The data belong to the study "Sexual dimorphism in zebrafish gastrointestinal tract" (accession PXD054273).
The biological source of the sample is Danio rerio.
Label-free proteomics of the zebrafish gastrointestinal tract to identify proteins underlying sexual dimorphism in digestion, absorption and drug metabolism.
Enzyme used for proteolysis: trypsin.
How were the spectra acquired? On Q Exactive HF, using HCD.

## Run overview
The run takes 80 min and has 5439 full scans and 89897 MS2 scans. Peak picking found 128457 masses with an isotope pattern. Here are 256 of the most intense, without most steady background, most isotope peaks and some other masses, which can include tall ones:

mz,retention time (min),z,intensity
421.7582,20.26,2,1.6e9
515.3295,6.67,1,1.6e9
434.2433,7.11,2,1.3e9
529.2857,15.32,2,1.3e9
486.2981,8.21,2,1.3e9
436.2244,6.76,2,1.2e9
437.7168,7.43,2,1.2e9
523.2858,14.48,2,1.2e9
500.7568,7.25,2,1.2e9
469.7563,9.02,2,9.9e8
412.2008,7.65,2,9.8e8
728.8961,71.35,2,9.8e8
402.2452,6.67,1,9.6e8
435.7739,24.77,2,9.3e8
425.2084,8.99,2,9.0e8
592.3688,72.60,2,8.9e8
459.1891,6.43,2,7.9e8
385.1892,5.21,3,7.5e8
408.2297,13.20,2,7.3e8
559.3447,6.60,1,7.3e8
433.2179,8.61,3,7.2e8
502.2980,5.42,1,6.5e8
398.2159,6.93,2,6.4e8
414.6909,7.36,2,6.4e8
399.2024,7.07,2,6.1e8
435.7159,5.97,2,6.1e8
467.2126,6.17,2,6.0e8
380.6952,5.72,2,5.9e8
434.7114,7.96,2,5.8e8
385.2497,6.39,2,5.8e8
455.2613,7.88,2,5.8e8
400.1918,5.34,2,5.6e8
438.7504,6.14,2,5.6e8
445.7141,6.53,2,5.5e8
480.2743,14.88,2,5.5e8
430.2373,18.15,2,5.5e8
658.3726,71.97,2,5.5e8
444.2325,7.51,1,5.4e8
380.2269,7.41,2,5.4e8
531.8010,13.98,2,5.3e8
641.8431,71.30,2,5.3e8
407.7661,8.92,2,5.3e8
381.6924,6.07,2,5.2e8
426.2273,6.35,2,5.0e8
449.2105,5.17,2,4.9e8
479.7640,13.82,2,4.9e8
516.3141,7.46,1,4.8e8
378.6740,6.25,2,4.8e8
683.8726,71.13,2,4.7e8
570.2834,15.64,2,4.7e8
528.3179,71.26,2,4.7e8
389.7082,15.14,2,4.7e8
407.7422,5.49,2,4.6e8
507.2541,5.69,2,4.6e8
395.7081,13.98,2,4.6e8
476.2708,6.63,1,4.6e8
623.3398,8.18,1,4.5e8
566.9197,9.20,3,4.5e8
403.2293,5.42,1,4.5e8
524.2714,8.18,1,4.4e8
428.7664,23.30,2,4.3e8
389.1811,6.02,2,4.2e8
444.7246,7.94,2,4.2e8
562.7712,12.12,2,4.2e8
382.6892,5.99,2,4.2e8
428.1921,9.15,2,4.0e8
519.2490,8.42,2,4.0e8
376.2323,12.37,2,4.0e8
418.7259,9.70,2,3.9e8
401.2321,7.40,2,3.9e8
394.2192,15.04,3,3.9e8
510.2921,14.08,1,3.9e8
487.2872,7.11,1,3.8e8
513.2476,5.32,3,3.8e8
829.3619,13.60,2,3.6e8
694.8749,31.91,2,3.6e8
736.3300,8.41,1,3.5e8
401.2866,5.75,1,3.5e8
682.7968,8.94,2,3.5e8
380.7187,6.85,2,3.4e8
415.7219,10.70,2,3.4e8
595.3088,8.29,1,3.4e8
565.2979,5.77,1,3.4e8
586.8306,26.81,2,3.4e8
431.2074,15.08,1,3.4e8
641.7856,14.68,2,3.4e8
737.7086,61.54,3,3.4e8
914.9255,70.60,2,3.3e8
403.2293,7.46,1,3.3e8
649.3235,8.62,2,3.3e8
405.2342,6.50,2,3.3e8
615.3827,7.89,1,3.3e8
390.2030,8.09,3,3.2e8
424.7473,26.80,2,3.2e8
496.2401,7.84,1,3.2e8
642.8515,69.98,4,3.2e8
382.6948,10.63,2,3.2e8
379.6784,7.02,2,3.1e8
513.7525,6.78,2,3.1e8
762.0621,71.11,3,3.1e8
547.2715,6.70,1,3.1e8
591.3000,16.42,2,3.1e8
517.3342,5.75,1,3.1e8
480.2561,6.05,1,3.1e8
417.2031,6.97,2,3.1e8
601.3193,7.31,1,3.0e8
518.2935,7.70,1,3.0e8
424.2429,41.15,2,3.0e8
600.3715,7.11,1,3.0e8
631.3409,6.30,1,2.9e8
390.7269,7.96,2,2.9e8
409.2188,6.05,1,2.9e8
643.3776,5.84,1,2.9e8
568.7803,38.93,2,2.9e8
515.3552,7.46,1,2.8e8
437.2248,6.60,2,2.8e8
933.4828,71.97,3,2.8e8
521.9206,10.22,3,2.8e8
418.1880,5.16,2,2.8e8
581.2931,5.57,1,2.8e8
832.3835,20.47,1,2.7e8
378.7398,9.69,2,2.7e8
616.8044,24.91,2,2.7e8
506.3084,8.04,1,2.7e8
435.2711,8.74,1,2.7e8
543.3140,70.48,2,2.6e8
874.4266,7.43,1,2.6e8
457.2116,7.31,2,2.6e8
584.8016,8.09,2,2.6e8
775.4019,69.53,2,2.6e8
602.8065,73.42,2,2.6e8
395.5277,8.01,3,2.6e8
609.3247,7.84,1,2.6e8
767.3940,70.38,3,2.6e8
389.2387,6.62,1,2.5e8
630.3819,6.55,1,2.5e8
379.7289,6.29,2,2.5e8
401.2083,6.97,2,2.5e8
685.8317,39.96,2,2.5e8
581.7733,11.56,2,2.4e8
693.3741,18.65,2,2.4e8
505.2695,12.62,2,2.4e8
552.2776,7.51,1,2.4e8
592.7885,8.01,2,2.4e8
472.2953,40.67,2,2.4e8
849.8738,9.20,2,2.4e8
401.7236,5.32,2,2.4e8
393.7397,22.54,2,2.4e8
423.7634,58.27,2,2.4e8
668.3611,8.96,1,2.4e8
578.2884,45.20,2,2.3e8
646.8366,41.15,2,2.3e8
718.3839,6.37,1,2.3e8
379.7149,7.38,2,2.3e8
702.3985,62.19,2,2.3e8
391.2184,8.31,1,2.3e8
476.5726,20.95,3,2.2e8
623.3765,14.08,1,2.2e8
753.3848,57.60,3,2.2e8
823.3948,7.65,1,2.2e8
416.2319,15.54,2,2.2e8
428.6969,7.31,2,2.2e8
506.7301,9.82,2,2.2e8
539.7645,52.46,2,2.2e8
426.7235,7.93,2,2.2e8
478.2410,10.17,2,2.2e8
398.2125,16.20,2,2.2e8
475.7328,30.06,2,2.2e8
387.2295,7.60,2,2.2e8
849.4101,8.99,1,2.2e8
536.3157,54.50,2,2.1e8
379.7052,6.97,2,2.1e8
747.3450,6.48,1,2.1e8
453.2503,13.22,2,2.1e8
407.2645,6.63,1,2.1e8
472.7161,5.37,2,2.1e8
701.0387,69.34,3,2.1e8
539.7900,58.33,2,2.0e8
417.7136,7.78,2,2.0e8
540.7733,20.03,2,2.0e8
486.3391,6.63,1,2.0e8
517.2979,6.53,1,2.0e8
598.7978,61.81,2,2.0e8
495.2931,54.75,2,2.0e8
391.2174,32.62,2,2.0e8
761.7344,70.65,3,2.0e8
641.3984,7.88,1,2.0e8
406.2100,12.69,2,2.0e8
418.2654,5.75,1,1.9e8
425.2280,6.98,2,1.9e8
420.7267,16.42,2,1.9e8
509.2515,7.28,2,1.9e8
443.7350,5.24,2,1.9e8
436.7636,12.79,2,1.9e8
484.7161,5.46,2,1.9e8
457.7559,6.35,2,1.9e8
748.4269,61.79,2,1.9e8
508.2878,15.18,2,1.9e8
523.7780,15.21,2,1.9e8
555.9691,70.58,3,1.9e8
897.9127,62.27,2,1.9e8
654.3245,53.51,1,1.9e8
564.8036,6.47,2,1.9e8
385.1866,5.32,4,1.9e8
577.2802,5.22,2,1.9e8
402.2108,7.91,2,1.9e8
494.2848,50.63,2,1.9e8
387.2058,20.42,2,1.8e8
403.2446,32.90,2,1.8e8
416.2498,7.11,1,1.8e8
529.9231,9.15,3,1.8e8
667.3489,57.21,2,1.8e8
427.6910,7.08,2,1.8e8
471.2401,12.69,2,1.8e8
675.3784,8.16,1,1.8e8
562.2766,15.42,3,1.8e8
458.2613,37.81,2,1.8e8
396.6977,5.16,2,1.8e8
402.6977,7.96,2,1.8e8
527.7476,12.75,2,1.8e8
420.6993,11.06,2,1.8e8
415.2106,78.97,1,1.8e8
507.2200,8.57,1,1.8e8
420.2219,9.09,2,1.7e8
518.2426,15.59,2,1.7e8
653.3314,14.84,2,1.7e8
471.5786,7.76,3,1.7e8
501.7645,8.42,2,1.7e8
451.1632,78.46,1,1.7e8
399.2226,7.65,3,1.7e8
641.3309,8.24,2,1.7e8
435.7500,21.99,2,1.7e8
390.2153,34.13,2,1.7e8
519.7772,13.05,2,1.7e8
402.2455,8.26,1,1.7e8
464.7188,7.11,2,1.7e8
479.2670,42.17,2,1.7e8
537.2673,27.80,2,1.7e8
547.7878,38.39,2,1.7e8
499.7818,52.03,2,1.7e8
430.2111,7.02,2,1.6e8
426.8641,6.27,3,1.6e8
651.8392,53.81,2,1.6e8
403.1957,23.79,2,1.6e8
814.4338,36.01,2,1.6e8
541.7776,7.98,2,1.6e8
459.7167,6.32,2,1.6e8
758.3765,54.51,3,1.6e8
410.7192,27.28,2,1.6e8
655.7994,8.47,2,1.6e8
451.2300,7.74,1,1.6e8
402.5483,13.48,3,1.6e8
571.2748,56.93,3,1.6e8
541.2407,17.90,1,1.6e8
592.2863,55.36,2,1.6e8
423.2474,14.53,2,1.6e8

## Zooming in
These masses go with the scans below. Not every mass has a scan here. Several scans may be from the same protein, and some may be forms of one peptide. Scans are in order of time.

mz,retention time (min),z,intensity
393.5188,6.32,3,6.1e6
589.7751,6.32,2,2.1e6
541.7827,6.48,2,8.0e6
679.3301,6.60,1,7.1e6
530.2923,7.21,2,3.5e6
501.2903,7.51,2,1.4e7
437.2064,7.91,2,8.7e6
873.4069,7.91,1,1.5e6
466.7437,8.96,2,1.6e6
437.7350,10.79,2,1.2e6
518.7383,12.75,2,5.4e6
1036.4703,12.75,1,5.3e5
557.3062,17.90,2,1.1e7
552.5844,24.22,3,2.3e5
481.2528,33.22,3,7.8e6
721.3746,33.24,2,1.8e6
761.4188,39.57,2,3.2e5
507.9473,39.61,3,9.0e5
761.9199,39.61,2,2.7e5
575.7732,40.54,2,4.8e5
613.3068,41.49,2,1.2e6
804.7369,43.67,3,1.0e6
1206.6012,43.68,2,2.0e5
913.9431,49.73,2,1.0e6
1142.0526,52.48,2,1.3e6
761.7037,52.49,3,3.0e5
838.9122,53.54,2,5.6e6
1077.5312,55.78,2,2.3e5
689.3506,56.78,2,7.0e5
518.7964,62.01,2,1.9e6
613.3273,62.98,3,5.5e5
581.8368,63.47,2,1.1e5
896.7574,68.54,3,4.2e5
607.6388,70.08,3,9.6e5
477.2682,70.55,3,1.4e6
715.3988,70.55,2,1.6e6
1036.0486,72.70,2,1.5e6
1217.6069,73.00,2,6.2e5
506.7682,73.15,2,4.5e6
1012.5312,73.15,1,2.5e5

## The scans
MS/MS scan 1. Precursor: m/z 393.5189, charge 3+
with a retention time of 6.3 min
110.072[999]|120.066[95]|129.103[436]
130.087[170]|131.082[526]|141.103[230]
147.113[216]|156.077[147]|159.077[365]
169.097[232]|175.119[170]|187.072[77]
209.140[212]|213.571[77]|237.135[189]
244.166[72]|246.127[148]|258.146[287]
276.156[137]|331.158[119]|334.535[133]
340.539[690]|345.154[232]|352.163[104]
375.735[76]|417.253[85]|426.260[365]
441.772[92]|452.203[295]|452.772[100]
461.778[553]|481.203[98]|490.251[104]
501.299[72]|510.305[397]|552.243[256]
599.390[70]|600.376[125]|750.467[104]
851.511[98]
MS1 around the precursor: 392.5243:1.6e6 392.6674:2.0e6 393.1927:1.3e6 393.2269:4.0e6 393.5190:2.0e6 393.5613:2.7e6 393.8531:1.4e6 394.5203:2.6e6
Marked peaks: {"147.113": "y(1) +K", "276.156": "y(2) +E", "490.251": "y(4) +VD", "237.135": "b(2) +HV", "352.163": "b(3) +D", "481.203": "b(4) +E", "552.243": "b(5) +A", "345.154": "b(6)^2 +H", "452.203": "b(8)^2 +VD", "129.103": "y(1)-H2O", "130.087": "y(1)-NH3", "258.146": "y(2)-H2O", "209.140": "a(2)", "110.072": "H immonium"}
Proposed sequence: HVDEAHVDEK, 0.99
Protein: Uncharacterized protein LOC569993 (zgc:162944, B0UYN4)

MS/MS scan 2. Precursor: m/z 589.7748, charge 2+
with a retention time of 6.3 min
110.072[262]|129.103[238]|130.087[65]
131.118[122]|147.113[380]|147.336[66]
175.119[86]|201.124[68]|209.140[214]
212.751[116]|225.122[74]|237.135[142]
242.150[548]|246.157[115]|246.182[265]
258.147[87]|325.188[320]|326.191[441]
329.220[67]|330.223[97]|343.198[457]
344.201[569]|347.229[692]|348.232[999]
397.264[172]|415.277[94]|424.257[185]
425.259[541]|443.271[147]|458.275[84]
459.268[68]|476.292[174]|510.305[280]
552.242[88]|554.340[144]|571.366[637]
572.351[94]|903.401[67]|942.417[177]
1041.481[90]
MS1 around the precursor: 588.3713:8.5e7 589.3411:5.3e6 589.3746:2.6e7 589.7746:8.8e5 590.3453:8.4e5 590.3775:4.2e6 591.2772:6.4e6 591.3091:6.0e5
Same neutral mass as scan 1, in a different charge state and at about the same time. Shared peaks include scan 1's b(2), b(5) and y(1).
Marked peaks: {"147.113": "y(1) +K", "942.417": "y(8)", "1041.481": "y(9) +V", "237.135": "b(2) +HV", "552.242": "b(5) +DEA", "903.401": "b(8) +HVD", "129.103": "y(1)-H2O", "130.087": "y(1)-NH3", "258.147": "y(2)-H2O", "209.140": "a(2)", "110.072": "H immonium"}
Proposed sequence: HVDEAHVDEK, 0.99
Protein: Uncharacterized protein LOC569993 (zgc:162944, B0UYN4)

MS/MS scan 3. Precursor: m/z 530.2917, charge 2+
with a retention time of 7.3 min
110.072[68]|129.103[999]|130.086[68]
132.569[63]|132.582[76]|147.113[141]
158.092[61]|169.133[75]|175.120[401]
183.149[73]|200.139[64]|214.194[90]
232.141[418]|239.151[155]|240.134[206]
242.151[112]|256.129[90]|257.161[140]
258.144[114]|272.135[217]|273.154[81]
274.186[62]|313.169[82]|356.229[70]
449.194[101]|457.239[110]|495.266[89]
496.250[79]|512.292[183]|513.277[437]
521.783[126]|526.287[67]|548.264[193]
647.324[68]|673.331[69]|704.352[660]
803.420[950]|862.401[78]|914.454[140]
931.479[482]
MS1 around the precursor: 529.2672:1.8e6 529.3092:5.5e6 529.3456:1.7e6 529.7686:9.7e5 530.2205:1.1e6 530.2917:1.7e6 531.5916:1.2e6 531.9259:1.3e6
Marked peaks: {"175.120": "y(1) +R", "449.194": "y(3) +C[+57.0215]N", "548.264": "y(4) +V", "647.324": "y(5) +V", "704.352": "y(6) +G", "803.420": "y(7) +V", "931.479": "y(8) +Q", "257.161": "b(2) +KQ", "356.229": "b(3) +V", "158.092": "y(1)-NH3", "272.135": "y(2)-NH3", "914.454": "y(8)-NH3", "239.151": "b(2)-H2O", "240.134": "b(2)-NH3"}
Proposed sequence: KQVGVVC[+57.0215]NR, 0.99
Protein: chitin synthase (chs1, E7F1A0)

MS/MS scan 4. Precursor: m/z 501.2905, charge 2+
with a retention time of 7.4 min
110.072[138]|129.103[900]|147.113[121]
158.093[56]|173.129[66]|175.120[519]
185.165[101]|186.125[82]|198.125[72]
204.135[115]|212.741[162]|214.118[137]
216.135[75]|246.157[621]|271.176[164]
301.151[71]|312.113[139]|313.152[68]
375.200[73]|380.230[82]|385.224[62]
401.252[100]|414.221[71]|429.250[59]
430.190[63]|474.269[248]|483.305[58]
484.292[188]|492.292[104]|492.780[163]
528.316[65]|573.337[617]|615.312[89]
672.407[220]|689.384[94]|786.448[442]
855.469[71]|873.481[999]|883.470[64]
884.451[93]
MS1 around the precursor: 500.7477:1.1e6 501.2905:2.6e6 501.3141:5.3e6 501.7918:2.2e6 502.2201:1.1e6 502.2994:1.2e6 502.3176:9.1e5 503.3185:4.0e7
Marked peaks: {"175.120": "y(1) +R", "246.157": "y(2) +A", "375.200": "y(3) +E", "474.269": "y(4) +V", "573.337": "y(5) +V", "672.407": "y(6) +V", "786.448": "y(7) +N", "873.481": "y(8) +S", "216.135": "b(2) +KS", "429.250": "b(4) +NV", "528.316": "b(5) +V", "158.093": "y(1)-NH3", "855.469": "y(8)-H2O", "198.125": "b(2)-H2O", "313.152": "b(3)-NH3", "401.252": "a(4)", "492.292": "precursor-H2O^2", "492.780": "precursor-NH3^2", "186.125": "internal NV-CO", "214.118": "internal NV", "301.151": "internal SNV"}
Proposed sequence: KSNVVVEAR, 0.99
Protein: Choline transporter-like protein (slc44a2, E7F1Z8)

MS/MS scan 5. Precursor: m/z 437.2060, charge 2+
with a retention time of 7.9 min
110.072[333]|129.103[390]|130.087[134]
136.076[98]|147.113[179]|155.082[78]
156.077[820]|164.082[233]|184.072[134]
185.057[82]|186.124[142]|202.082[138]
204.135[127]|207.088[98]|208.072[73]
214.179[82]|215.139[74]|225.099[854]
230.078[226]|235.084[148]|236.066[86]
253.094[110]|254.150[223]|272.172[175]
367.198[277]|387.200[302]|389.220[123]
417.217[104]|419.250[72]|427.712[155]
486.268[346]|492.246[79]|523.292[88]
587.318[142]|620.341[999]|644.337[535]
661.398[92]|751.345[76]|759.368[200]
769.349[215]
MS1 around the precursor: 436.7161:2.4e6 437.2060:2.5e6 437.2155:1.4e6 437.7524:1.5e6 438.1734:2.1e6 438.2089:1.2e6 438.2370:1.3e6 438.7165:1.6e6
Marked peaks: {"272.172": "y(2) +RP", "387.200": "y(3) +D", "486.268": "y(4) +V", "587.318": "y(5) +T", "644.337": "y(6) +G", "759.368": "y(7) +D", "230.078": "b(2) +ND", "202.082": "a(2)"}
Proposed sequence: NDGTVDRP, 0.99
Protein: Choline transporter-like protein (slc44a2, E7F1Z8)

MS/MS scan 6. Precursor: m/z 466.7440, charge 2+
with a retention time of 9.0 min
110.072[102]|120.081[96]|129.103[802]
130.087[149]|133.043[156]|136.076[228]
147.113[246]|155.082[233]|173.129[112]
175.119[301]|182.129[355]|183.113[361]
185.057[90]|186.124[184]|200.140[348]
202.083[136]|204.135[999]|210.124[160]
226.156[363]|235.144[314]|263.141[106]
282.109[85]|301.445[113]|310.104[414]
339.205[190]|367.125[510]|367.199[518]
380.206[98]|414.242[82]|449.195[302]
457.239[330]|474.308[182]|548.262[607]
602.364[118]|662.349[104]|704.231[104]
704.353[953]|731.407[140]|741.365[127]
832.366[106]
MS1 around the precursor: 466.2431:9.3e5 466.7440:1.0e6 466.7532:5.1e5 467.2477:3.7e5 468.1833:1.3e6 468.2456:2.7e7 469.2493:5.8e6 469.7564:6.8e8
Marked peaks: {"175.119": "y(1) +R", "449.195": "y(3) +C[+57.0215]N", "548.262": "y(4) +V", "704.353": "y(6) +GV", "210.124": "b(2)-H2O", "367.199": "b(4)-NH3", "200.140": "a(2)", "457.239": "precursor-H2O^2", "133.043": "C(cam) immonium"}
Proposed sequence: QVGVVC[+57.0215]NR with an M+1 precursor, 0.98
Protein: chitin synthase (chs1, E7F1A0)

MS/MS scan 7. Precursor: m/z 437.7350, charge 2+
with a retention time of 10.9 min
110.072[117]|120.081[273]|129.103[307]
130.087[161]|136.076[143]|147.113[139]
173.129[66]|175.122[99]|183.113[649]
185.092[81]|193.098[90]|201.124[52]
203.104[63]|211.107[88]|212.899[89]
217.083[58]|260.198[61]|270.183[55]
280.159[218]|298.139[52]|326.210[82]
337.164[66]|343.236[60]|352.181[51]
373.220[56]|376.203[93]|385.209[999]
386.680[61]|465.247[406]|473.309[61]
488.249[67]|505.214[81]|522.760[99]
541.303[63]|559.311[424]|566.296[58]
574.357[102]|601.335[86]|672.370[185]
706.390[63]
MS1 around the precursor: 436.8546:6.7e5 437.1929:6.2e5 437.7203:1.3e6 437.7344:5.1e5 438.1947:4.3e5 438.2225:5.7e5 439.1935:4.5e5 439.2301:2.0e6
Marked peaks: {"175.122": "y(1) +R", "373.220": "y(3) +TP", "488.249": "y(4) +D", "601.335": "y(5) +L", "672.370": "y(6) +A", "203.104": "b(2) +TT", "185.092": "b(2)-H2O"}
Proposed sequence: TTALDTPR, 0.85
Protein: Tenascin isoform X1 (tnca, A0AB32TRK9)

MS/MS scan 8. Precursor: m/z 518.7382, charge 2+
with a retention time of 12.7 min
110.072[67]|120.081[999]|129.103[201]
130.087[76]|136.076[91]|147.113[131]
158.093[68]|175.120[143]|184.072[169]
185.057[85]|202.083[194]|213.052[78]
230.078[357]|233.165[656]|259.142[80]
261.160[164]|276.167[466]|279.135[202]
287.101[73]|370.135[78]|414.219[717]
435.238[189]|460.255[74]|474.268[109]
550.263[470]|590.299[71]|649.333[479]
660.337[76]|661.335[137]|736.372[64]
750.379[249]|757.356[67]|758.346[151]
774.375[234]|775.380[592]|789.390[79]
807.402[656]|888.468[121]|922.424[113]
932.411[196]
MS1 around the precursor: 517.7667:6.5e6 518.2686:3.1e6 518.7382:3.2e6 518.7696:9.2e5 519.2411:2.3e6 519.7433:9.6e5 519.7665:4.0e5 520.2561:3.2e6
Against scan 5, this peptide measures about 163.06 Da heavier. Shared peaks include that scan's b(2). Moved by the same mass: that scan's y(2) to 435.238 (y(3) here), y(3) to 550.263 (y(4) here), y(4) to 649.333 (y(5) here), y(5) to 750.379 (y(6) here), y(6) to 807.402 (y(7) here).
Marked peaks: {"279.135": "y(2) +PY", "435.238": "y(3) +R", "550.263": "y(4) +D", "649.333": "y(5) +V", "750.379": "y(6) +T", "807.402": "y(7) +G", "922.424": "y(8) +D", "230.078": "b(2) +ND", "287.101": "b(3) +G", "758.346": "b(7)", "789.390": "y(7)-H2O", "213.052": "b(2)-NH3", "370.135": "b(4)-H2O", "202.083": "a(2)", "136.076": "Y immonium"}
Proposed sequence: NDGTVDRPY, 0.99
Protein: Choline transporter-like protein (slc44a2, E7F1Z8)

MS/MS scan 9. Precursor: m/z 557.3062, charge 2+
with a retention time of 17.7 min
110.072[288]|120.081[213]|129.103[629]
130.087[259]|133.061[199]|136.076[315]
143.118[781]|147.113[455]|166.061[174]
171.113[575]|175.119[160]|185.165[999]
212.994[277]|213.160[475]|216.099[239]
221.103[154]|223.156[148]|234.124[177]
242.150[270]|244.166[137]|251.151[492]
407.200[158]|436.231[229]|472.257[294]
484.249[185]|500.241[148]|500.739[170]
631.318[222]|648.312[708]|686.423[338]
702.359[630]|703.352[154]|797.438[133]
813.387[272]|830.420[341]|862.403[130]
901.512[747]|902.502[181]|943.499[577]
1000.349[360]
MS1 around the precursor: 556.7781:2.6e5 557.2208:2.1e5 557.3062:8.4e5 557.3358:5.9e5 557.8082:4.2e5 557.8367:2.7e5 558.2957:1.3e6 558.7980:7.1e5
Marked peaks: {"147.113": "y(1) +K", "484.249": "y(4) +HAE", "631.318": "y(5) +F", "702.359": "y(6) +A", "830.420": "y(7) +Q", "943.499": "y(8) +L", "472.257": "y(8)^2", "171.113": "b(2) +AV", "129.103": "y(1)-H2O", "130.087": "y(1)-NH3", "813.387": "y(7)-NH3", "407.200": "y(7)-NH3^2", "143.118": "a(2)", "110.072": "H immonium", "120.081": "F immonium"}
Proposed sequence: AVLQAFHAEK, 0.99
Protein: Uncharacterized protein LOC569993 (zgc:162944, B0UYN4)

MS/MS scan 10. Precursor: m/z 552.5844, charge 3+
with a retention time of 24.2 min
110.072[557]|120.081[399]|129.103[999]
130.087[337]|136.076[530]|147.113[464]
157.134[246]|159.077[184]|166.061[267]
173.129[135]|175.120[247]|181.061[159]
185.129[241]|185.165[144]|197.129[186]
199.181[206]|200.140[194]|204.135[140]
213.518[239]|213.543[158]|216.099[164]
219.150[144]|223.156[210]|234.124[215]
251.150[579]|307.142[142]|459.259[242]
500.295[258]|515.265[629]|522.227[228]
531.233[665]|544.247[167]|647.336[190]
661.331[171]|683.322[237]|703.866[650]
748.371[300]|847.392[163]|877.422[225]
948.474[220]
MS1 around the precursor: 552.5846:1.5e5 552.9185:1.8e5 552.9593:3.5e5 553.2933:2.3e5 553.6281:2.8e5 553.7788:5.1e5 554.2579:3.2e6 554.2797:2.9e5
Marked peaks: {"147.113": "y(1) +K", "307.142": "y(2) +C[+57.0215]", "683.322": "y(5) +TQF", "216.099": "b(2) +SQ", "129.103": "y(1)-H2O", "130.087": "y(1)-NH3", "120.081": "F immonium", "136.076": "Y immonium"}
Proposed sequence: SQSDKTYYTQFC[+57.0215]K, 0.90
Protein: Choline transporter-like protein (slc44a2, E7F1Z8)

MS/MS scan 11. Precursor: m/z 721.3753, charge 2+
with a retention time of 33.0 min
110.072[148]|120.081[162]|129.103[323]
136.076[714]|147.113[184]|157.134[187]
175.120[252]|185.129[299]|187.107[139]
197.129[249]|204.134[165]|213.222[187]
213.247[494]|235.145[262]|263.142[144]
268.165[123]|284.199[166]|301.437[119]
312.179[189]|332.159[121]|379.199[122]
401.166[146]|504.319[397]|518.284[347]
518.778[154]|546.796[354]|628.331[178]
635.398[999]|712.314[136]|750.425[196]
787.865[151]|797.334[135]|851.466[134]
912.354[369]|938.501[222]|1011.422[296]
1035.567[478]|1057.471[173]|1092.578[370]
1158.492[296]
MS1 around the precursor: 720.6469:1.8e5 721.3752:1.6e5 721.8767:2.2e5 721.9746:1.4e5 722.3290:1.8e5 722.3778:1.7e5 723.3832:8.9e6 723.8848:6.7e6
Marked peaks: {"175.120": "y(1) +R", "312.179": "y(2) +H", "635.398": "y(5) +PLI", "750.425": "y(6) +D", "851.466": "y(7) +T", "938.501": "y(8) +S", "1035.567": "y(9) +P", "518.284": "y(9)^2", "1092.578": "y(10) +G", "546.796": "y(10)^2", "628.331": "y(11)^2 +Y", "187.107": "b(2) +VS", "332.159": "b(3)-H2O", "401.166": "internal PSTD", "110.072": "H immonium", "136.076": "Y immonium"}
Proposed sequence: VSYGPSTDPLIHR, 0.99
Protein: Tenascin isoform X1 (tnca, A0AB32TRK9)

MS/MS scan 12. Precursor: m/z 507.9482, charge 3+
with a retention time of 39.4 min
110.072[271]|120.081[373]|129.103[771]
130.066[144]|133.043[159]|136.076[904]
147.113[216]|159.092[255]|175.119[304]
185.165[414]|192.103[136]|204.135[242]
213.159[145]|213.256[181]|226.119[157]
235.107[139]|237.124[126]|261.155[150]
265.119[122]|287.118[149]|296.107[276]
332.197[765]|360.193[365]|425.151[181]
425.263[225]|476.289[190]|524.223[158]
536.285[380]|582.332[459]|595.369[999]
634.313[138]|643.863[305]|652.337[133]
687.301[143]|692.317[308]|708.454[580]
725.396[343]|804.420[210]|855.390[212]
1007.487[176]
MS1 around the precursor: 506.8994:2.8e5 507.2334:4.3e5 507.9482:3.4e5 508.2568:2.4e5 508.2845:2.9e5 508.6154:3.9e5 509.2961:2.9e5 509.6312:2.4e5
Marked peaks: {"175.119": "y(1) +R", "634.313": "y(5)", "804.420": "y(7) +AV", "265.119": "b(2) +YT", "237.124": "a(2)", "136.076": "Y immonium"}
Proposed sequence: YTVILQAVSEDKR, 0.90
Protein: Tenascin isoform X1 (tnca, A0AB32TRK9)

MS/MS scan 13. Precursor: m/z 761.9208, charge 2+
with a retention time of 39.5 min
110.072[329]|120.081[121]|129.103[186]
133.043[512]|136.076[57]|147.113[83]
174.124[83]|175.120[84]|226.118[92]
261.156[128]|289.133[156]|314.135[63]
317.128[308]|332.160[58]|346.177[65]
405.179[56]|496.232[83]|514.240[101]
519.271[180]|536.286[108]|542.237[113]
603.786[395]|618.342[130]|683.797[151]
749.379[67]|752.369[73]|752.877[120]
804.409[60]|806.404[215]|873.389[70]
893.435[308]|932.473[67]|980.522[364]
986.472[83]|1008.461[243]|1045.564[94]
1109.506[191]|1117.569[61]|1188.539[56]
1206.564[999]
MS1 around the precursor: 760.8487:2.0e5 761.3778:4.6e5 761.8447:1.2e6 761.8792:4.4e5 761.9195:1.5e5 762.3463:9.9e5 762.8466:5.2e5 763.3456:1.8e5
Marked peaks: {"175.120": "y(1) +R", "804.409": "y(7)", "932.473": "y(8) +Q", "1045.564": "y(9) +L", "346.177": "b(3)-H2O", "136.076": "Y immonium"}
Proposed sequence: YTVILQAVSEDKR with an M+1 precursor, 0.65
Protein: Tenascin isoform X1 (tnca, A0AB32TRK9), if the peptide is right

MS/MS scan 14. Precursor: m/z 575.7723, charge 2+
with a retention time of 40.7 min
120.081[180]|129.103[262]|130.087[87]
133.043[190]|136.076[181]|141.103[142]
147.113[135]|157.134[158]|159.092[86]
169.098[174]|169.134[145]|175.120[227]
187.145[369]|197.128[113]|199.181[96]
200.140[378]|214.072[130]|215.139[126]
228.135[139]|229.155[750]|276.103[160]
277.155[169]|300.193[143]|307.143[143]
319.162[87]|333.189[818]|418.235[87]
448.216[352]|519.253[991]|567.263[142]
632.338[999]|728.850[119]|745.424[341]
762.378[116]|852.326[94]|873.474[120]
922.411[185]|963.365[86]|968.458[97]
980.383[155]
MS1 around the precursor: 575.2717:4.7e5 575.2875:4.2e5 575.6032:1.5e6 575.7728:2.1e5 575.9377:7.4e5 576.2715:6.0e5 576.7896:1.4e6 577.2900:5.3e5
Marked peaks: {"147.113": "y(1) +K", "319.162": "y(3) +DG", "418.235": "y(4) +V", "762.378": "y(7) +SWA", "922.411": "y(8) +C[+57.0215]", "228.135": "b(2) +NL", "129.103": "y(1)-H2O", "130.087": "y(1)-NH3", "200.140": "a(2)", "133.043": "C(cam) immonium", "159.092": "W immonium"}
Proposed sequence: NLC[+57.0215]SWAVDGK with an M+1 precursor, 0.85
Protein: Uncharacterized protein LOC569993 (zgc:162944, B0UYN4)

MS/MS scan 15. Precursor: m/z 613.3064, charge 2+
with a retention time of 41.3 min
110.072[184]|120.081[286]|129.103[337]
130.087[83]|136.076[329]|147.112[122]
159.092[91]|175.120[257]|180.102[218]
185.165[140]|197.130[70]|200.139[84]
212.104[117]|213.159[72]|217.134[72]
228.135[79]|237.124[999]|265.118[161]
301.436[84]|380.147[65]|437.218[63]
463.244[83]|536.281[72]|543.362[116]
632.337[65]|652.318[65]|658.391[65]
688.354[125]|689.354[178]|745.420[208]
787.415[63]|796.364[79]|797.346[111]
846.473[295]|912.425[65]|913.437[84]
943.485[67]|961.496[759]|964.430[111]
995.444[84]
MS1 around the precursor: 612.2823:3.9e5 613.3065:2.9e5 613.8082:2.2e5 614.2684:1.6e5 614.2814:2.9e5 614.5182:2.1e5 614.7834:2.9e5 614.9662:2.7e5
Marked peaks: {"147.112": "y(1) +K", "745.420": "y(6)", "846.473": "y(7) +T", "961.496": "y(8) +D", "265.118": "b(2) +YT", "380.147": "b(3) +D", "129.103": "y(1)-H2O", "130.087": "y(1)-NH3", "200.139": "y(2)-H2O", "943.485": "y(8)-H2O", "237.124": "a(2)", "136.076": "Y immonium"}
Proposed sequence: YTDTELERAK, 0.80
Protein: Si:dkey-261l7.2 (si:dkey-261l7.2, A0A8M9Q3Y3), if the peptide is right

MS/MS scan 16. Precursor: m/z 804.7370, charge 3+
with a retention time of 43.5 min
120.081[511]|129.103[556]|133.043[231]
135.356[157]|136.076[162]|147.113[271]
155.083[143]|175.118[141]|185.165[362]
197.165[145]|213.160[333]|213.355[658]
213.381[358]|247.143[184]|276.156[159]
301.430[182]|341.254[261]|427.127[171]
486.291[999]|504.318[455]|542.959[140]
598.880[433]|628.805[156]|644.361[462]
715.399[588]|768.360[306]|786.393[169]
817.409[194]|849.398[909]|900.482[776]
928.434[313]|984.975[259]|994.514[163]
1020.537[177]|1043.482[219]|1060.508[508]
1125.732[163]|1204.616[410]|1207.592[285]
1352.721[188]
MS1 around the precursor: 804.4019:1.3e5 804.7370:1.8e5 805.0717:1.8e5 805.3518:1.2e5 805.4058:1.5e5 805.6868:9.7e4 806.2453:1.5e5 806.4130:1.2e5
Marked peaks: {"147.113": "y(1) +K", "276.156": "y(2) +E", "486.291": "y(4) +PL", "644.361": "y(6) +GT", "715.399": "y(7) +A", "900.482": "y(9) +GQ", "1060.508": "y(10) +C[+57.0215]", "341.254": "b(3) +KVI", "504.318": "b(4) +Y", "1204.616": "b(11)", "129.103": "y(1)-H2O", "1043.482": "y(10)-NH3", "185.165": "internal VI-CO", "213.160": "internal VI", "120.081": "F immonium", "133.043": "C(cam) immonium", "136.076": "Y immonium"}
Proposed sequence: KVIYPTESTGQFC[+57.0215]GQAGTPLEK with an M+1 precursor, 0.90
Protein: Choline transporter-like protein (slc44a2, E7F1Z8)

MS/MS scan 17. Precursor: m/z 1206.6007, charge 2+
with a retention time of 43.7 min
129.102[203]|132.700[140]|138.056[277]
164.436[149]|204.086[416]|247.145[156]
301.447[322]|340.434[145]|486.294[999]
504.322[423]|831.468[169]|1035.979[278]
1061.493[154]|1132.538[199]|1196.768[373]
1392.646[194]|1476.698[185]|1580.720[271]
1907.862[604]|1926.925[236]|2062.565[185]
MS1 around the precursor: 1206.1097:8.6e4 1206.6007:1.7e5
Marked peaks: {"486.294": "y(4)", "1392.646": "y(13)", "1580.720": "y(15) +ST", "1907.862": "y(18) +PTE", "1035.979": "y(19)^2 +Y", "504.322": "b(4)", "831.468": "b(7) +PTE", "129.102": "y(1)-H2O", "1476.698": "y(14)-NH3"}
Proposed sequence: KVIYPTESTGQFC[+57.0215]GQAGTPLEK with an M+1 precursor, 0.60
Protein: Choline transporter-like protein (slc44a2, E7F1Z8), if the peptide is right

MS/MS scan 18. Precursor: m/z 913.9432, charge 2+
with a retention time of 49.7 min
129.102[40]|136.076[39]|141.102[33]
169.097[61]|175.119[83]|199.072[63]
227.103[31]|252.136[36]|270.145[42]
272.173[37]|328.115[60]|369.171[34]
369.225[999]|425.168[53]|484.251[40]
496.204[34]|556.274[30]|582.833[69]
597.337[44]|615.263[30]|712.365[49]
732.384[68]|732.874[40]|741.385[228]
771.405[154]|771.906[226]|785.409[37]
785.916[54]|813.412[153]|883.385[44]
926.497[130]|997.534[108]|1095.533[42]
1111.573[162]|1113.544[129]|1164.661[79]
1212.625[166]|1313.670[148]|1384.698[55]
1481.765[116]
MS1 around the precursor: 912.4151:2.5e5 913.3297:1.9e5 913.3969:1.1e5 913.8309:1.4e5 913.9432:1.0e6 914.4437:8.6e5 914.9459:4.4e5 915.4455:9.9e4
Marked peaks: {"175.119": "y(1) +R", "272.173": "y(2) +P", "369.225": "y(3) +P", "484.251": "y(4) +D", "597.337": "y(5) +L", "712.365": "y(6) +D", "813.412": "y(7) +T", "926.497": "y(8) +L", "997.534": "y(9) +A", "1111.573": "y(10) +N", "1212.625": "y(11) +T", "1313.670": "y(12) +T", "1384.698": "y(13) +A", "1481.765": "y(14) +P", "741.385": "y(14)^2", "615.263": "b(6)", "732.384": "y(14)-H2O^2", "732.874": "y(14)-NH3^2", "199.072": "b(2)-H2O", "328.115": "b(3)-H2O", "425.168": "b(4)-H2O", "496.204": "b(5)-H2O", "883.385": "b(9)-H2O", "141.102": "internal PA-CO", "169.097": "internal PA", "227.103": "internal EP", "252.136": "internal PAT-H2O", "270.145": "internal PAT", "556.274": "internal PATTNA"}
Proposed sequence: ESEPATTNALTDLDPPR, 0.99
Protein: Tenascin isoform X1 (tnca, A0AB32TRK9)

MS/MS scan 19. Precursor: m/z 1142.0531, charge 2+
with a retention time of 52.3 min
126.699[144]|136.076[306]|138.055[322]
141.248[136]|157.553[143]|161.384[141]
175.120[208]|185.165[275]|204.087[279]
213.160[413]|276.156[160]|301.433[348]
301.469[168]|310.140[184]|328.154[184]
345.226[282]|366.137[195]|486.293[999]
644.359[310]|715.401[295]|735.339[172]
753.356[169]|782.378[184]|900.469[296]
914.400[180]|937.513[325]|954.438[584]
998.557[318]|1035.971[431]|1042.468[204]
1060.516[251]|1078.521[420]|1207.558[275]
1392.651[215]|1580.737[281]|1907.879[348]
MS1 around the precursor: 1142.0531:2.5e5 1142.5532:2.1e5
Marked peaks: {"276.156": "y(2) +EK", "486.293": "y(4) +PL", "644.359": "y(6) +GT", "715.401": "y(7) +A", "900.469": "y(9) +GQ", "1060.516": "y(10) +C[+57.0215]", "1207.558": "y(11) +F", "1392.651": "y(13) +GQ", "1580.737": "y(15) +ST", "1907.879": "y(18) +PTE", "954.438": "y(18)^2", "1035.971": "y(19)^2 +Y", "213.160": "b(2) +VI", "185.165": "a(2)", "136.076": "Y immonium"}
Proposed sequence: VIYPTESTGQFC[+57.0215]GQAGTPLEK, 0.99
Protein: Choline transporter-like protein (slc44a2, E7F1Z8)

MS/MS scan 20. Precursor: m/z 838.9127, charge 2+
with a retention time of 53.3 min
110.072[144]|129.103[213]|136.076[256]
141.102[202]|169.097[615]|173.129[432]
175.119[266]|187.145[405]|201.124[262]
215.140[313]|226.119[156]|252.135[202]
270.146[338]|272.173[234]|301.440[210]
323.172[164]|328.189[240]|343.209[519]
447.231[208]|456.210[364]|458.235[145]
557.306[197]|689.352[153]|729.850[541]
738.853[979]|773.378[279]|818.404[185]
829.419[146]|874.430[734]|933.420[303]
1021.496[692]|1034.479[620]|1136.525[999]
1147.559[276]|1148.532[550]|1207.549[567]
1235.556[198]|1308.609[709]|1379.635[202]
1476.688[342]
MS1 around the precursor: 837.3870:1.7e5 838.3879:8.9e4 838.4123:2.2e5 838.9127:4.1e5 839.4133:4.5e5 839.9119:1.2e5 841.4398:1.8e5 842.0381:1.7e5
Marked peaks: {"175.119": "y(1) +R", "272.173": "y(2) +P", "343.209": "y(3) +A", "458.235": "y(4) +D", "557.306": "y(5) +V", "773.378": "y(7) +TD", "874.430": "y(8) +T", "1021.496": "y(9) +F", "1136.525": "y(10) +D", "1207.549": "y(11) +A", "1308.609": "y(12) +T", "1379.635": "y(13) +A", "1476.688": "y(14) +P", "738.853": "y(14)^2", "201.124": "b(2) +SL", "729.850": "y(14)-H2O^2", "173.129": "a(2)", "141.102": "internal PA-CO", "169.097": "internal PA", "252.135": "internal PAT-H2O", "270.146": "internal PAT", "456.210": "internal PATAD"}
Proposed sequence: SLPATADFTTDVDAPR, 0.99
Protein: Tenascin isoform X1 (tnca, A0AB32TRK9)

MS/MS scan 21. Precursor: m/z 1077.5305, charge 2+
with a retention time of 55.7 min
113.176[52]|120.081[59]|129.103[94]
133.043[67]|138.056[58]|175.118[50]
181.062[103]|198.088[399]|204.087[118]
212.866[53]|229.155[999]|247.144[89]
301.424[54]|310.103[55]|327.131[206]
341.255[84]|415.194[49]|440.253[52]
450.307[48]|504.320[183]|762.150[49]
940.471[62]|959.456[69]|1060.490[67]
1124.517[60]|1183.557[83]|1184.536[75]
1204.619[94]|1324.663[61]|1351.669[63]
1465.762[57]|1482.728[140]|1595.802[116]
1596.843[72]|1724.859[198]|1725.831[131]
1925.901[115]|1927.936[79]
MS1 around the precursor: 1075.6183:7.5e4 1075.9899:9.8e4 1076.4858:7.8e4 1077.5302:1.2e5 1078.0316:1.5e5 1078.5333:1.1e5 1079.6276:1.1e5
Marked peaks: {"229.155": "y(2) +PL", "341.255": "b(3) +KVI", "504.320": "b(4) +Y", "1204.619": "b(11)", "1351.669": "b(12) +F", "1925.901": "b(18)", "440.253": "y(5)-H2O", "1060.490": "y(10)-H2O", "120.081": "F immonium", "133.043": "C(cam) immonium"}
Proposed sequence: KVIYPTESTGQFC[+57.0215]GQAGTPL, 0.90
Protein: Choline transporter-like protein (slc44a2, E7F1Z8)

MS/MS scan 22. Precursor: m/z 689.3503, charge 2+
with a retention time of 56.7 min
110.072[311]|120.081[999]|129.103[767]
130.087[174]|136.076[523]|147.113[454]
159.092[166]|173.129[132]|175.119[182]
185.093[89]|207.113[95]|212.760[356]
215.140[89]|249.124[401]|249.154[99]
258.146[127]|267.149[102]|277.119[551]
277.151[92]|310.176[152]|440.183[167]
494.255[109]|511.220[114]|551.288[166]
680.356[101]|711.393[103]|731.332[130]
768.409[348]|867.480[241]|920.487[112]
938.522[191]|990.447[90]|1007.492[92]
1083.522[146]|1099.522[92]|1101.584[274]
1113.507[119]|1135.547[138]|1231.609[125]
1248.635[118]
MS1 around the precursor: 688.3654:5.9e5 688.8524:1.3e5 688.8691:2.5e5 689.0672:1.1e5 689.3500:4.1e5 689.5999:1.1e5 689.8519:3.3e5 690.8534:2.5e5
Marked peaks: {"147.113": "y(1) +K", "711.393": "y(5)", "768.409": "y(6) +G", "867.480": "y(7) +V", "938.522": "y(8) +A", "1101.584": "y(9) +Y", "551.288": "y(9)^2", "277.119": "b(2) +FE", "440.183": "b(3) +Y", "511.220": "b(4) +A", "990.447": "b(8)", "129.103": "y(1)-H2O", "130.087": "y(1)-NH3", "258.146": "y(2)-NH3", "249.124": "a(2)", "680.356": "precursor-H2O^2", "494.255": "internal GHWL", "110.072": "H immonium", "120.081": "F immonium", "136.076": "Y immonium", "159.092": "W immonium"}
Proposed sequence: FEYAVGHWLQK, 0.99
Protein: chitin synthase (chs1, E7F1A0)

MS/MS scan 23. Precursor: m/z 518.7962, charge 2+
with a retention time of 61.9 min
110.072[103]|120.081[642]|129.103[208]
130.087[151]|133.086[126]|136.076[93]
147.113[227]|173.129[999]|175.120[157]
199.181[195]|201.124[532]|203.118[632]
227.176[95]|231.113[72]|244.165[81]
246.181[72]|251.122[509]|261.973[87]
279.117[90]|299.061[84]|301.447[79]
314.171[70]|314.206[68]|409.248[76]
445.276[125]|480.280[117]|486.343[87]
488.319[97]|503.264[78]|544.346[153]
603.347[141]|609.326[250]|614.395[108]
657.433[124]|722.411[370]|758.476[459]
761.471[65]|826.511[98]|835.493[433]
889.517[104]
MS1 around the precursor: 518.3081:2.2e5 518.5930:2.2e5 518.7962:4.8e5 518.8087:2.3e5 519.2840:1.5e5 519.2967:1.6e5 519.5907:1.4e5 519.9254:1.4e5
Marked peaks: {"147.113": "y(1) +K", "445.276": "y(4) +NAL", "544.346": "y(5) +V", "657.433": "y(6) +L", "758.476": "y(7) +T", "889.517": "y(8) +M", "279.117": "b(2) +FM", "129.103": "y(1)-H2O", "130.087": "y(1)-NH3", "314.206": "y(3)-NH3", "251.122": "a(2)", "120.081": "F immonium"}
Proposed sequence: FMTLVNALK, 0.99
Protein: Choline transporter-like protein (slc44a2, E7F1Z8)
Another precursor seems to contribute: SLLLEAYVK, 2+, precursor 518.31. Ions: b(2) 201.124, y(2) 246.181, y(3) 409.248, y(4) 480.280, y(5) 609.326, y(6) 722.411, y(7) 835.493

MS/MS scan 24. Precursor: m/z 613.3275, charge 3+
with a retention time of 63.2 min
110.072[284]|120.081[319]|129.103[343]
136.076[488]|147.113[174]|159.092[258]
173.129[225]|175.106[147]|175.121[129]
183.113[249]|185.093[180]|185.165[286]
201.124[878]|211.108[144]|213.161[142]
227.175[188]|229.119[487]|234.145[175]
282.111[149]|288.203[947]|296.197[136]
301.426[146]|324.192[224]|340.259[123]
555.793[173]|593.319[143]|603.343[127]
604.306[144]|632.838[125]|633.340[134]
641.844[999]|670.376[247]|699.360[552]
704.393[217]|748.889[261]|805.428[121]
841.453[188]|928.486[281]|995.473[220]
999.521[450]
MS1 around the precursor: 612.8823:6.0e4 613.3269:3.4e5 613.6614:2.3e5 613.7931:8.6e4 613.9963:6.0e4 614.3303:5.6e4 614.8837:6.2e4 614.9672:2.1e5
Marked peaks: {"175.121": "y(1) +R", "288.203": "y(2) +L", "603.343": "y(5) +LSN[+0.9840]", "704.393": "y(6) +T", "841.453": "y(7) +H", "928.486": "y(8) +S", "999.521": "y(9) +A", "593.319": "y(11)^2 +SV", "641.844": "y(12)^2 +P", "699.360": "y(13)^2 +D", "748.889": "y(14)^2 +V", "805.428": "y(15)^2 +I", "229.119": "b(2) +EV", "632.838": "y(12)-H2O^2", "211.108": "b(2)-H2O", "324.192": "b(3)-H2O", "201.124": "a(2)", "185.093": "internal PS", "185.165": "internal VI-CO", "213.161": "internal VI", "110.072": "H immonium", "633.340": "y(12)-H2O^2 isotope"}
Proposed sequence: EVIVDPSVASHTLSN[+0.9840]LR, 0.99
Protein: Tenascin isoform X1 (tnca, A0AB32TRK9)

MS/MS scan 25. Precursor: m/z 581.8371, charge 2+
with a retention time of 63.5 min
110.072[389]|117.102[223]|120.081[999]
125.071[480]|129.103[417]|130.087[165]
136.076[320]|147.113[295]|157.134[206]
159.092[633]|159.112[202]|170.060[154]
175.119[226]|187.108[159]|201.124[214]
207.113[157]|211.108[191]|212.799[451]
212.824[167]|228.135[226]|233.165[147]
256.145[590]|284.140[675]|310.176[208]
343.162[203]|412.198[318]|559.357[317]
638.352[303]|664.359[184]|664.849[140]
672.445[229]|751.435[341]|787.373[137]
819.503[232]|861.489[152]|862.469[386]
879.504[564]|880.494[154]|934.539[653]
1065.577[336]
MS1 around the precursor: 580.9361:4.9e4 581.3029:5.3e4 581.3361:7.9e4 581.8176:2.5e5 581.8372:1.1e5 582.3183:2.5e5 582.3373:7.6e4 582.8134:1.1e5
Marked peaks: {"175.119": "y(1) +R", "559.357": "y(5)", "672.445": "y(6) +I", "819.503": "y(7) +F", "934.539": "y(8) +D", "228.135": "b(2) +VQ", "343.162": "b(3) +D", "211.108": "b(2)-NH3", "120.081": "F immonium"}
Proposed sequence: VQDFILLASR with an M+1 precursor, 0.99
Protein: Acyl-coenzyme A thioesterase 11 isoform X1 (acot11a, A0AC58GV70)

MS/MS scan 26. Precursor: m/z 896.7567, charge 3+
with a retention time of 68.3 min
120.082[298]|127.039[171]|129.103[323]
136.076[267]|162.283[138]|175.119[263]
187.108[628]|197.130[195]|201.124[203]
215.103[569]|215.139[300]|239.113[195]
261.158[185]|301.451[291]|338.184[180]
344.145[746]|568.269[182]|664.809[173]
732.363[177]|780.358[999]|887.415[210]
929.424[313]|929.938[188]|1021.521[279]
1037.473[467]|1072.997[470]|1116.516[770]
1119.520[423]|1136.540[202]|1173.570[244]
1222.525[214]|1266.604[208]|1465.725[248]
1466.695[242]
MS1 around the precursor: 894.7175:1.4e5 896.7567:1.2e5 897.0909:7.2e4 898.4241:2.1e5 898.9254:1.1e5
Marked peaks: {"175.119": "y(1) +R", "338.184": "y(2) +Y", "568.269": "y(4) +TQ[+0.9840]", "780.358": "y(6) +PD", "1021.521": "y(8) +LK", "1136.540": "y(9) +D", "1465.725": "y(12) +SLE", "1037.473": "y(17)^2", "1072.997": "y(18)^2 +A", "1116.516": "y(19)^2 +S", "215.103": "b(2) +DV", "344.145": "b(3) +E", "1119.520": "y(9)-NH3", "187.108": "a(2)", "201.124": "internal LS", "136.076": "Y immonium"}
Proposed sequence: DVELSASETQYSLEDLKPDTQ[+0.9840]YR, 0.98
Protein: Tenascin isoform X1 (tnca, A0AB32TRK9)

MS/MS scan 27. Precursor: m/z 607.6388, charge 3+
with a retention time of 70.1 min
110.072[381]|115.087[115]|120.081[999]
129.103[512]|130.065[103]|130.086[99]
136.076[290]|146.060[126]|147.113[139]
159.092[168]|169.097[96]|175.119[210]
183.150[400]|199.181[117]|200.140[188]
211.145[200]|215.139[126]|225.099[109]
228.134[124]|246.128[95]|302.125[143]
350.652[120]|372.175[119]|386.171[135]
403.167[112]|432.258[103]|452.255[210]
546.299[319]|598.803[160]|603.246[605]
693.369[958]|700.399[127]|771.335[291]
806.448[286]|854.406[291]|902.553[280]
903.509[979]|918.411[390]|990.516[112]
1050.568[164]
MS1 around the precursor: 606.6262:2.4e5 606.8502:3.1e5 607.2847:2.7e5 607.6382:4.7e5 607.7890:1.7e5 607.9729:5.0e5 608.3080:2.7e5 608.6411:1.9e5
Marked peaks: {"175.119": "y(1) +R", "432.258": "y(4) +SLG", "546.299": "y(5) +N", "693.369": "y(6) +F", "806.448": "y(7) +I", "903.509": "y(8) +P", "452.255": "y(8)^2", "1050.568": "y(9) +F", "603.246": "b(5)", "302.125": "b(5)^2", "350.652": "b(6)^2 +P", "771.335": "b(7) +A", "386.171": "b(7)^2", "918.411": "b(8) +F", "854.406": "b(8)-CH4SO", "169.097": "internal PA", "183.150": "internal PI-CO", "211.145": "internal PI", "120.081": "F immonium"}
Proposed sequence: KPDDM[+15.9949]PAFPIFNSLGR, 0.99
Protein: Choline transporter-like protein (slc44a2, E7F1Z8)

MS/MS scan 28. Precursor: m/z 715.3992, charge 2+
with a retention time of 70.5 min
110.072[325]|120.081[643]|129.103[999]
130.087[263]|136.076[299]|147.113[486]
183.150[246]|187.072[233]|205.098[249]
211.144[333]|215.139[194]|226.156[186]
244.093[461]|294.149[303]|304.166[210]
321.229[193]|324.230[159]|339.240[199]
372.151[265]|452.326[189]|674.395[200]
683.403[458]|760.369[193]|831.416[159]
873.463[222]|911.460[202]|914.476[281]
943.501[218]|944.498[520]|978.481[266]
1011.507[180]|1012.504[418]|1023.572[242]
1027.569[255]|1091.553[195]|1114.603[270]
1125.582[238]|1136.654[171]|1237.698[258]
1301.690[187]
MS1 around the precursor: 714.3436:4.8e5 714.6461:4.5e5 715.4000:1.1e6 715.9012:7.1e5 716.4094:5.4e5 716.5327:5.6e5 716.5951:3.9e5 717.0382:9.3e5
Marked peaks: {"147.113": "y(1) +K", "294.149": "y(2) +M[+15.9949]", "831.416": "y(6)", "978.481": "y(7) +F", "1091.553": "y(8) +L", "1301.690": "y(10) +PL", "226.156": "b(2) +KP", "339.240": "b(3) +L", "452.326": "b(4) +L", "1023.572": "b(8)", "1136.654": "b(9) +I", "129.103": "y(1)-H2O", "130.087": "y(1)-NH3", "914.476": "y(7)-CH4SO", "1027.569": "y(8)-CH4SO", "1237.698": "y(10)-CH4SO", "321.229": "b(3)-H2O", "683.403": "precursor-CH4SO^2", "324.230": "internal PLL", "120.081": "F immonium", "136.076": "Y immonium"}
Proposed sequence: KPLLFYFNIM[+15.9949]K, 0.99
Protein: Choline transporter-like protein (slc44a2, E7F1Z8)

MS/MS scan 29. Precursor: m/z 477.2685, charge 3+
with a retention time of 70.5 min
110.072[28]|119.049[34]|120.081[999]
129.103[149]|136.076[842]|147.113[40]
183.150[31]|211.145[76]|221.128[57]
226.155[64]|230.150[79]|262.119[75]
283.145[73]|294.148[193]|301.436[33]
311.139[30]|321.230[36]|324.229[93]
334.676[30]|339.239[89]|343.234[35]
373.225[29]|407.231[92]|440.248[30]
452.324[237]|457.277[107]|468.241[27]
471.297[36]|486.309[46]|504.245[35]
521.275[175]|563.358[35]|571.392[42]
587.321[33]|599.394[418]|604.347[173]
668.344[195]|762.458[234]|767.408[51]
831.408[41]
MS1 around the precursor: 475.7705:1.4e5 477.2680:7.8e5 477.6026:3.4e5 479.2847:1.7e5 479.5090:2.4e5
The same neutral mass as scan 28, in a different charge state and at about the same time. Shared peaks include scan 28's b(2), b(3), b(4), y(1), y(2) and y(6).
Marked peaks: {"147.113": "y(1) +K", "294.148": "y(2) +M[+15.9949]", "407.231": "y(3) +I", "521.275": "y(4) +N", "668.344": "y(5) +F", "334.676": "y(5)^2", "831.408": "y(6) +Y", "226.155": "b(2) +KP", "339.239": "b(3) +L", "452.324": "b(4) +L", "599.394": "b(5) +F", "762.458": "b(6) +Y", "129.103": "y(1)-H2O", "230.150": "y(2)-CH4SO", "343.234": "y(3)-CH4SO", "457.277": "y(4)-CH4SO", "504.245": "y(4)-NH3", "604.347": "y(5)-CH4SO", "767.408": "y(6)-CH4SO", "321.230": "b(3)-H2O", "183.150": "internal PL-CO", "211.145": "internal PL", "262.119": "internal FN", "283.145": "internal FY-CO", "311.139": "internal FY", "324.229": "internal PLL", "471.297": "internal PLLF", "120.081": "F immonium", "136.076": "Y immonium"}
Proposed sequence: KPLLFYFNIM[+15.9949]K, 0.99
Protein: Choline transporter-like protein (slc44a2, E7F1Z8)

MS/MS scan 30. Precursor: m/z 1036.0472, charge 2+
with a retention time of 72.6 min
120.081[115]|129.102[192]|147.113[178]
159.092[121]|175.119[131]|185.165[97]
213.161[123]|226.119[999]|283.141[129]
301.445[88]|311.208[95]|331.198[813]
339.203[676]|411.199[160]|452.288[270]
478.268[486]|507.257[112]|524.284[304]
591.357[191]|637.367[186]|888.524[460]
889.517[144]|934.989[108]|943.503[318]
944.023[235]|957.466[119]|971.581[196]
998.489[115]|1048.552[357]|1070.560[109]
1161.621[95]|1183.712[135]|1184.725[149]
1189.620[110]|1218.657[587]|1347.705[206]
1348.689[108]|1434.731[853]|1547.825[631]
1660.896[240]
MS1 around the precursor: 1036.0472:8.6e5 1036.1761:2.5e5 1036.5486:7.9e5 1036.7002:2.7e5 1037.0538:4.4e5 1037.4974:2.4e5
Marked peaks: {"147.113": "y(1) +K", "331.198": "y(3) +PS", "478.268": "y(4) +F", "591.357": "y(5) +L", "888.524": "y(8) +PSI", "1048.552": "y(9) +C[+57.0215]", "1161.621": "y(10) +L", "1218.657": "y(11) +G", "1347.705": "y(12) +E", "1434.731": "y(13) +S", "1547.825": "y(14) +L", "1660.896": "y(15) +I", "943.503": "y(17)^2 +PQ", "283.141": "b(3) +NAP", "411.199": "b(4) +Q", "524.284": "b(5) +I", "637.367": "b(6) +L", "129.102": "y(1)-H2O", "934.989": "y(17)-NH3^2", "507.257": "b(5)-NH3", "226.119": "internal PQ", "339.203": "internal PQI", "452.288": "internal PQIL", "120.081": "F immonium"}
Proposed sequence: NAPQILSEGLC[+57.0215]PSILFPSK, 0.99
Protein: Choline transporter-like protein (slc44a2, E7F1Z8)

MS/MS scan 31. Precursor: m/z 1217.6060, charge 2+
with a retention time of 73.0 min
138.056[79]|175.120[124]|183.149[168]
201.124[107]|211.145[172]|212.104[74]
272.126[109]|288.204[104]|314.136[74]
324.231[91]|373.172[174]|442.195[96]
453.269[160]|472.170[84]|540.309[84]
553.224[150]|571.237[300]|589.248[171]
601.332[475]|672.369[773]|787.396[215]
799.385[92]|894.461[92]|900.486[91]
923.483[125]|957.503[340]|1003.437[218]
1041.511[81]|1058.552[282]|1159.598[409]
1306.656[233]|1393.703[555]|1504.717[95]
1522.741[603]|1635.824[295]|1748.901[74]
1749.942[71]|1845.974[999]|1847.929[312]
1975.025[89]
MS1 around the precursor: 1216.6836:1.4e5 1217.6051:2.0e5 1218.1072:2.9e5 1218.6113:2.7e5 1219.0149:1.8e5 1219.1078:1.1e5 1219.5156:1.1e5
Marked peaks: {"175.120": "y(1) +R", "288.204": "y(2) +L", "601.332": "y(5) +PSE", "672.369": "y(6) +A", "787.396": "y(7) +D", "900.486": "y(8) +L", "957.503": "y(9) +G", "1058.552": "y(10) +T", "1159.598": "y(11) +T", "1306.656": "y(12) +F", "1393.703": "y(13) +S", "1522.741": "y(14) +E", "1635.824": "y(15) +I", "1748.901": "y(16) +I", "1845.974": "y(17) +P", "923.483": "y(17)^2", "1975.025": "y(18) +E", "272.126": "b(3) +GDV", "373.172": "b(4) +T", "589.248": "b(6) +SE", "799.385": "b(8) +PI", "1041.511": "b(10) +IE", "1504.717": "y(14)-H2O", "442.195": "b(5)-H2O", "571.237": "b(6)-H2O", "894.461": "b(9)-H2O", "183.149": "internal PI-CO", "201.124": "internal VT", "211.145": "internal PI", "314.136": "internal SEP", "324.231": "internal PII", "453.269": "internal EPII"}
Proposed sequence: GDVTSEPIIESFTTGLDAPSELR, 0.99
Protein: Tenascin isoform X1 (tnca, A0AB32TRK9)

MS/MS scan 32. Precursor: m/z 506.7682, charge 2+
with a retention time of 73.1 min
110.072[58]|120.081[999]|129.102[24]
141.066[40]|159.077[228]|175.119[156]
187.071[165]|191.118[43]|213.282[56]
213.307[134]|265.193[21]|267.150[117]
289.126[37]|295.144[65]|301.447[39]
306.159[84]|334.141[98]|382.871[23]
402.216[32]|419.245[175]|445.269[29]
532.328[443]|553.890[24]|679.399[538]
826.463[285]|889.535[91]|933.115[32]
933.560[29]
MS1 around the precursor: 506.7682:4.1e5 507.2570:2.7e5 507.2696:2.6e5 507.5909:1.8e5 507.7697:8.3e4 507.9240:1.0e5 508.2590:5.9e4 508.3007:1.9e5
Marked peaks: {"175.119": "y(1) +R", "306.159": "y(2) +M", "419.245": "y(3) +L", "532.328": "y(4) +L", "679.399": "y(5) +F", "826.463": "y(6) +F", "187.071": "b(2) +DA", "334.141": "b(3) +F", "402.216": "y(3)-NH3", "159.077": "a(2)", "267.150": "internal FF-CO", "295.144": "internal FF", "120.081": "F immonium"}
Proposed sequence: DAFFLLMR, 0.99
Protein: Choline transporter-like protein (slc44a2, E7F1Z8) (or a close relative)

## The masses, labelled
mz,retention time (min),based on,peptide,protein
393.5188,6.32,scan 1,HVDEAHVDEK,Uncharacterized protein LOC569993 (B0UYN4)
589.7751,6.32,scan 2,HVDEAHVDEK,Uncharacterized protein LOC569993 (B0UYN4)
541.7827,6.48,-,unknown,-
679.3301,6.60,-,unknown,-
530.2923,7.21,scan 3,KQVGVVC[+57.0215]NR,chs1
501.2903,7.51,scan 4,KSNVVVEAR,slc44a2
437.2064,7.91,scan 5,NDGTVDRP,slc44a2
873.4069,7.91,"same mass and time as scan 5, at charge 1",NDGTVDRP,slc44a2
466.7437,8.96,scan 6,QVGVVC[+57.0215]NR with an M+1 precursor,chs1
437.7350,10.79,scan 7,TTALDTPR,tnca
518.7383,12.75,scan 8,NDGTVDRPY,slc44a2
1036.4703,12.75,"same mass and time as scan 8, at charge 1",NDGTVDRPY,slc44a2
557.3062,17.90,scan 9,AVLQAFHAEK,Uncharacterized protein LOC569993 (B0UYN4)
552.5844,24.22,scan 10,SQSDKTYYTQFC[+57.0215]K,slc44a2
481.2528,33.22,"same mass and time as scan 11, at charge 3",VSYGPSTDPLIHR,tnca
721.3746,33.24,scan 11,VSYGPSTDPLIHR,tnca
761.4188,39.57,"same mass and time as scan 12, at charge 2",YTVILQAVSEDKR,tnca
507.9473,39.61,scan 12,YTVILQAVSEDKR,tnca
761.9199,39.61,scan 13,YTVILQAVSEDKR with an M+1 precursor (uncertain),"tnca, if the peptide is right"
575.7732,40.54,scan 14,NLC[+57.0215]SWAVDGK with an M+1 precursor,Uncharacterized protein LOC569993 (B0UYN4)
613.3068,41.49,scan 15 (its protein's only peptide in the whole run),YTDTELERAK (uncertain),"si:dkey-261l7.2, if the peptide is right (rests on one peptide)"
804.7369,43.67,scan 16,KVIYPTESTGQFC[+57.0215]GQAGTPLEK with an M+1 precursor,slc44a2
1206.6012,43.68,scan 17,KVIYPTESTGQFC[+57.0215]GQAGTPLEK with an M+1 precursor (uncertain),"slc44a2, if the peptide is right"
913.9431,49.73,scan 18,ESEPATTNALTDLDPPR,tnca
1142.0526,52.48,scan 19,VIYPTESTGQFC[+57.0215]GQAGTPLEK,slc44a2
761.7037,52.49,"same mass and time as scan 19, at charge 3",VIYPTESTGQFC[+57.0215]GQAGTPLEK,slc44a2
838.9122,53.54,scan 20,SLPATADFTTDVDAPR,tnca
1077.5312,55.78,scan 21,KVIYPTESTGQFC[+57.0215]GQAGTPL,slc44a2
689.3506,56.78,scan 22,FEYAVGHWLQK,chs1
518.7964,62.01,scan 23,FMTLVNALK,slc44a2
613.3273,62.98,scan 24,EVIVDPSVASHTLSN[+0.9840]LR,tnca
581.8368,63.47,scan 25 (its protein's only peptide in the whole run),VQDFILLASR with an M+1 precursor,acot11a (rests on one peptide)
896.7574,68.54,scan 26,DVELSASETQYSLEDLKPDTQ[+0.9840]YR,tnca
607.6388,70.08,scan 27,KPDDM[+15.9949]PAFPIFNSLGR,slc44a2
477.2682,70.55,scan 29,KPLLFYFNIM[+15.9949]K,slc44a2
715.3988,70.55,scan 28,KPLLFYFNIM[+15.9949]K,slc44a2
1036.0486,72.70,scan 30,NAPQILSEGLC[+57.0215]PSILFPSK,slc44a2
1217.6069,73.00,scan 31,GDVTSEPIIESFTTGLDAPSELR,tnca
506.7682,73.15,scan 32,DAFFLLMR,slc44a2 (or a close relative)
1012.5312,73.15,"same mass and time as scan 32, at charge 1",DAFFLLMR,slc44a2 (or a close relative)

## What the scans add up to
- Scans 1, 2, 9 and 14: 3 peptides of Uncharacterized protein LOC569993 (zgc:162944, B0UYN4). These scans cover residues 101-110, 120-129 and 182-191 of its 224 residues.
- Scans 3, 6 and 22: 3 peptides of chitin synthase (chs1, E7F1A0). These scans cover residues 738-748 and 1032-1040 of its 1463 residues.
- Scans 4, 5, 8, 10, 16, 19, 21, 23, 27, 28, 29, 30 and 32: 12 peptides of Choline transporter-like protein (slc44a2, E7F1Z8). These scans cover residues 62-94, 120-141, 149-167, 212-220, 483-498, 581-588 and 680-688 of its 717 residues. 1 of the peptides could also come from a close relative. Scan 17 may belong here too.
- Scans 7, 11, 12, 18, 20, 24, 26 and 31: 8 peptides of Tenascin isoform X1 (tnca, A0AB32TRK9). These scans cover residues 803-838, 846-868, 941-957, 1931-1938, 2011-2026, 2065-2081 and 2086-2098 of its 2336 residues. Scan 13 may belong here too.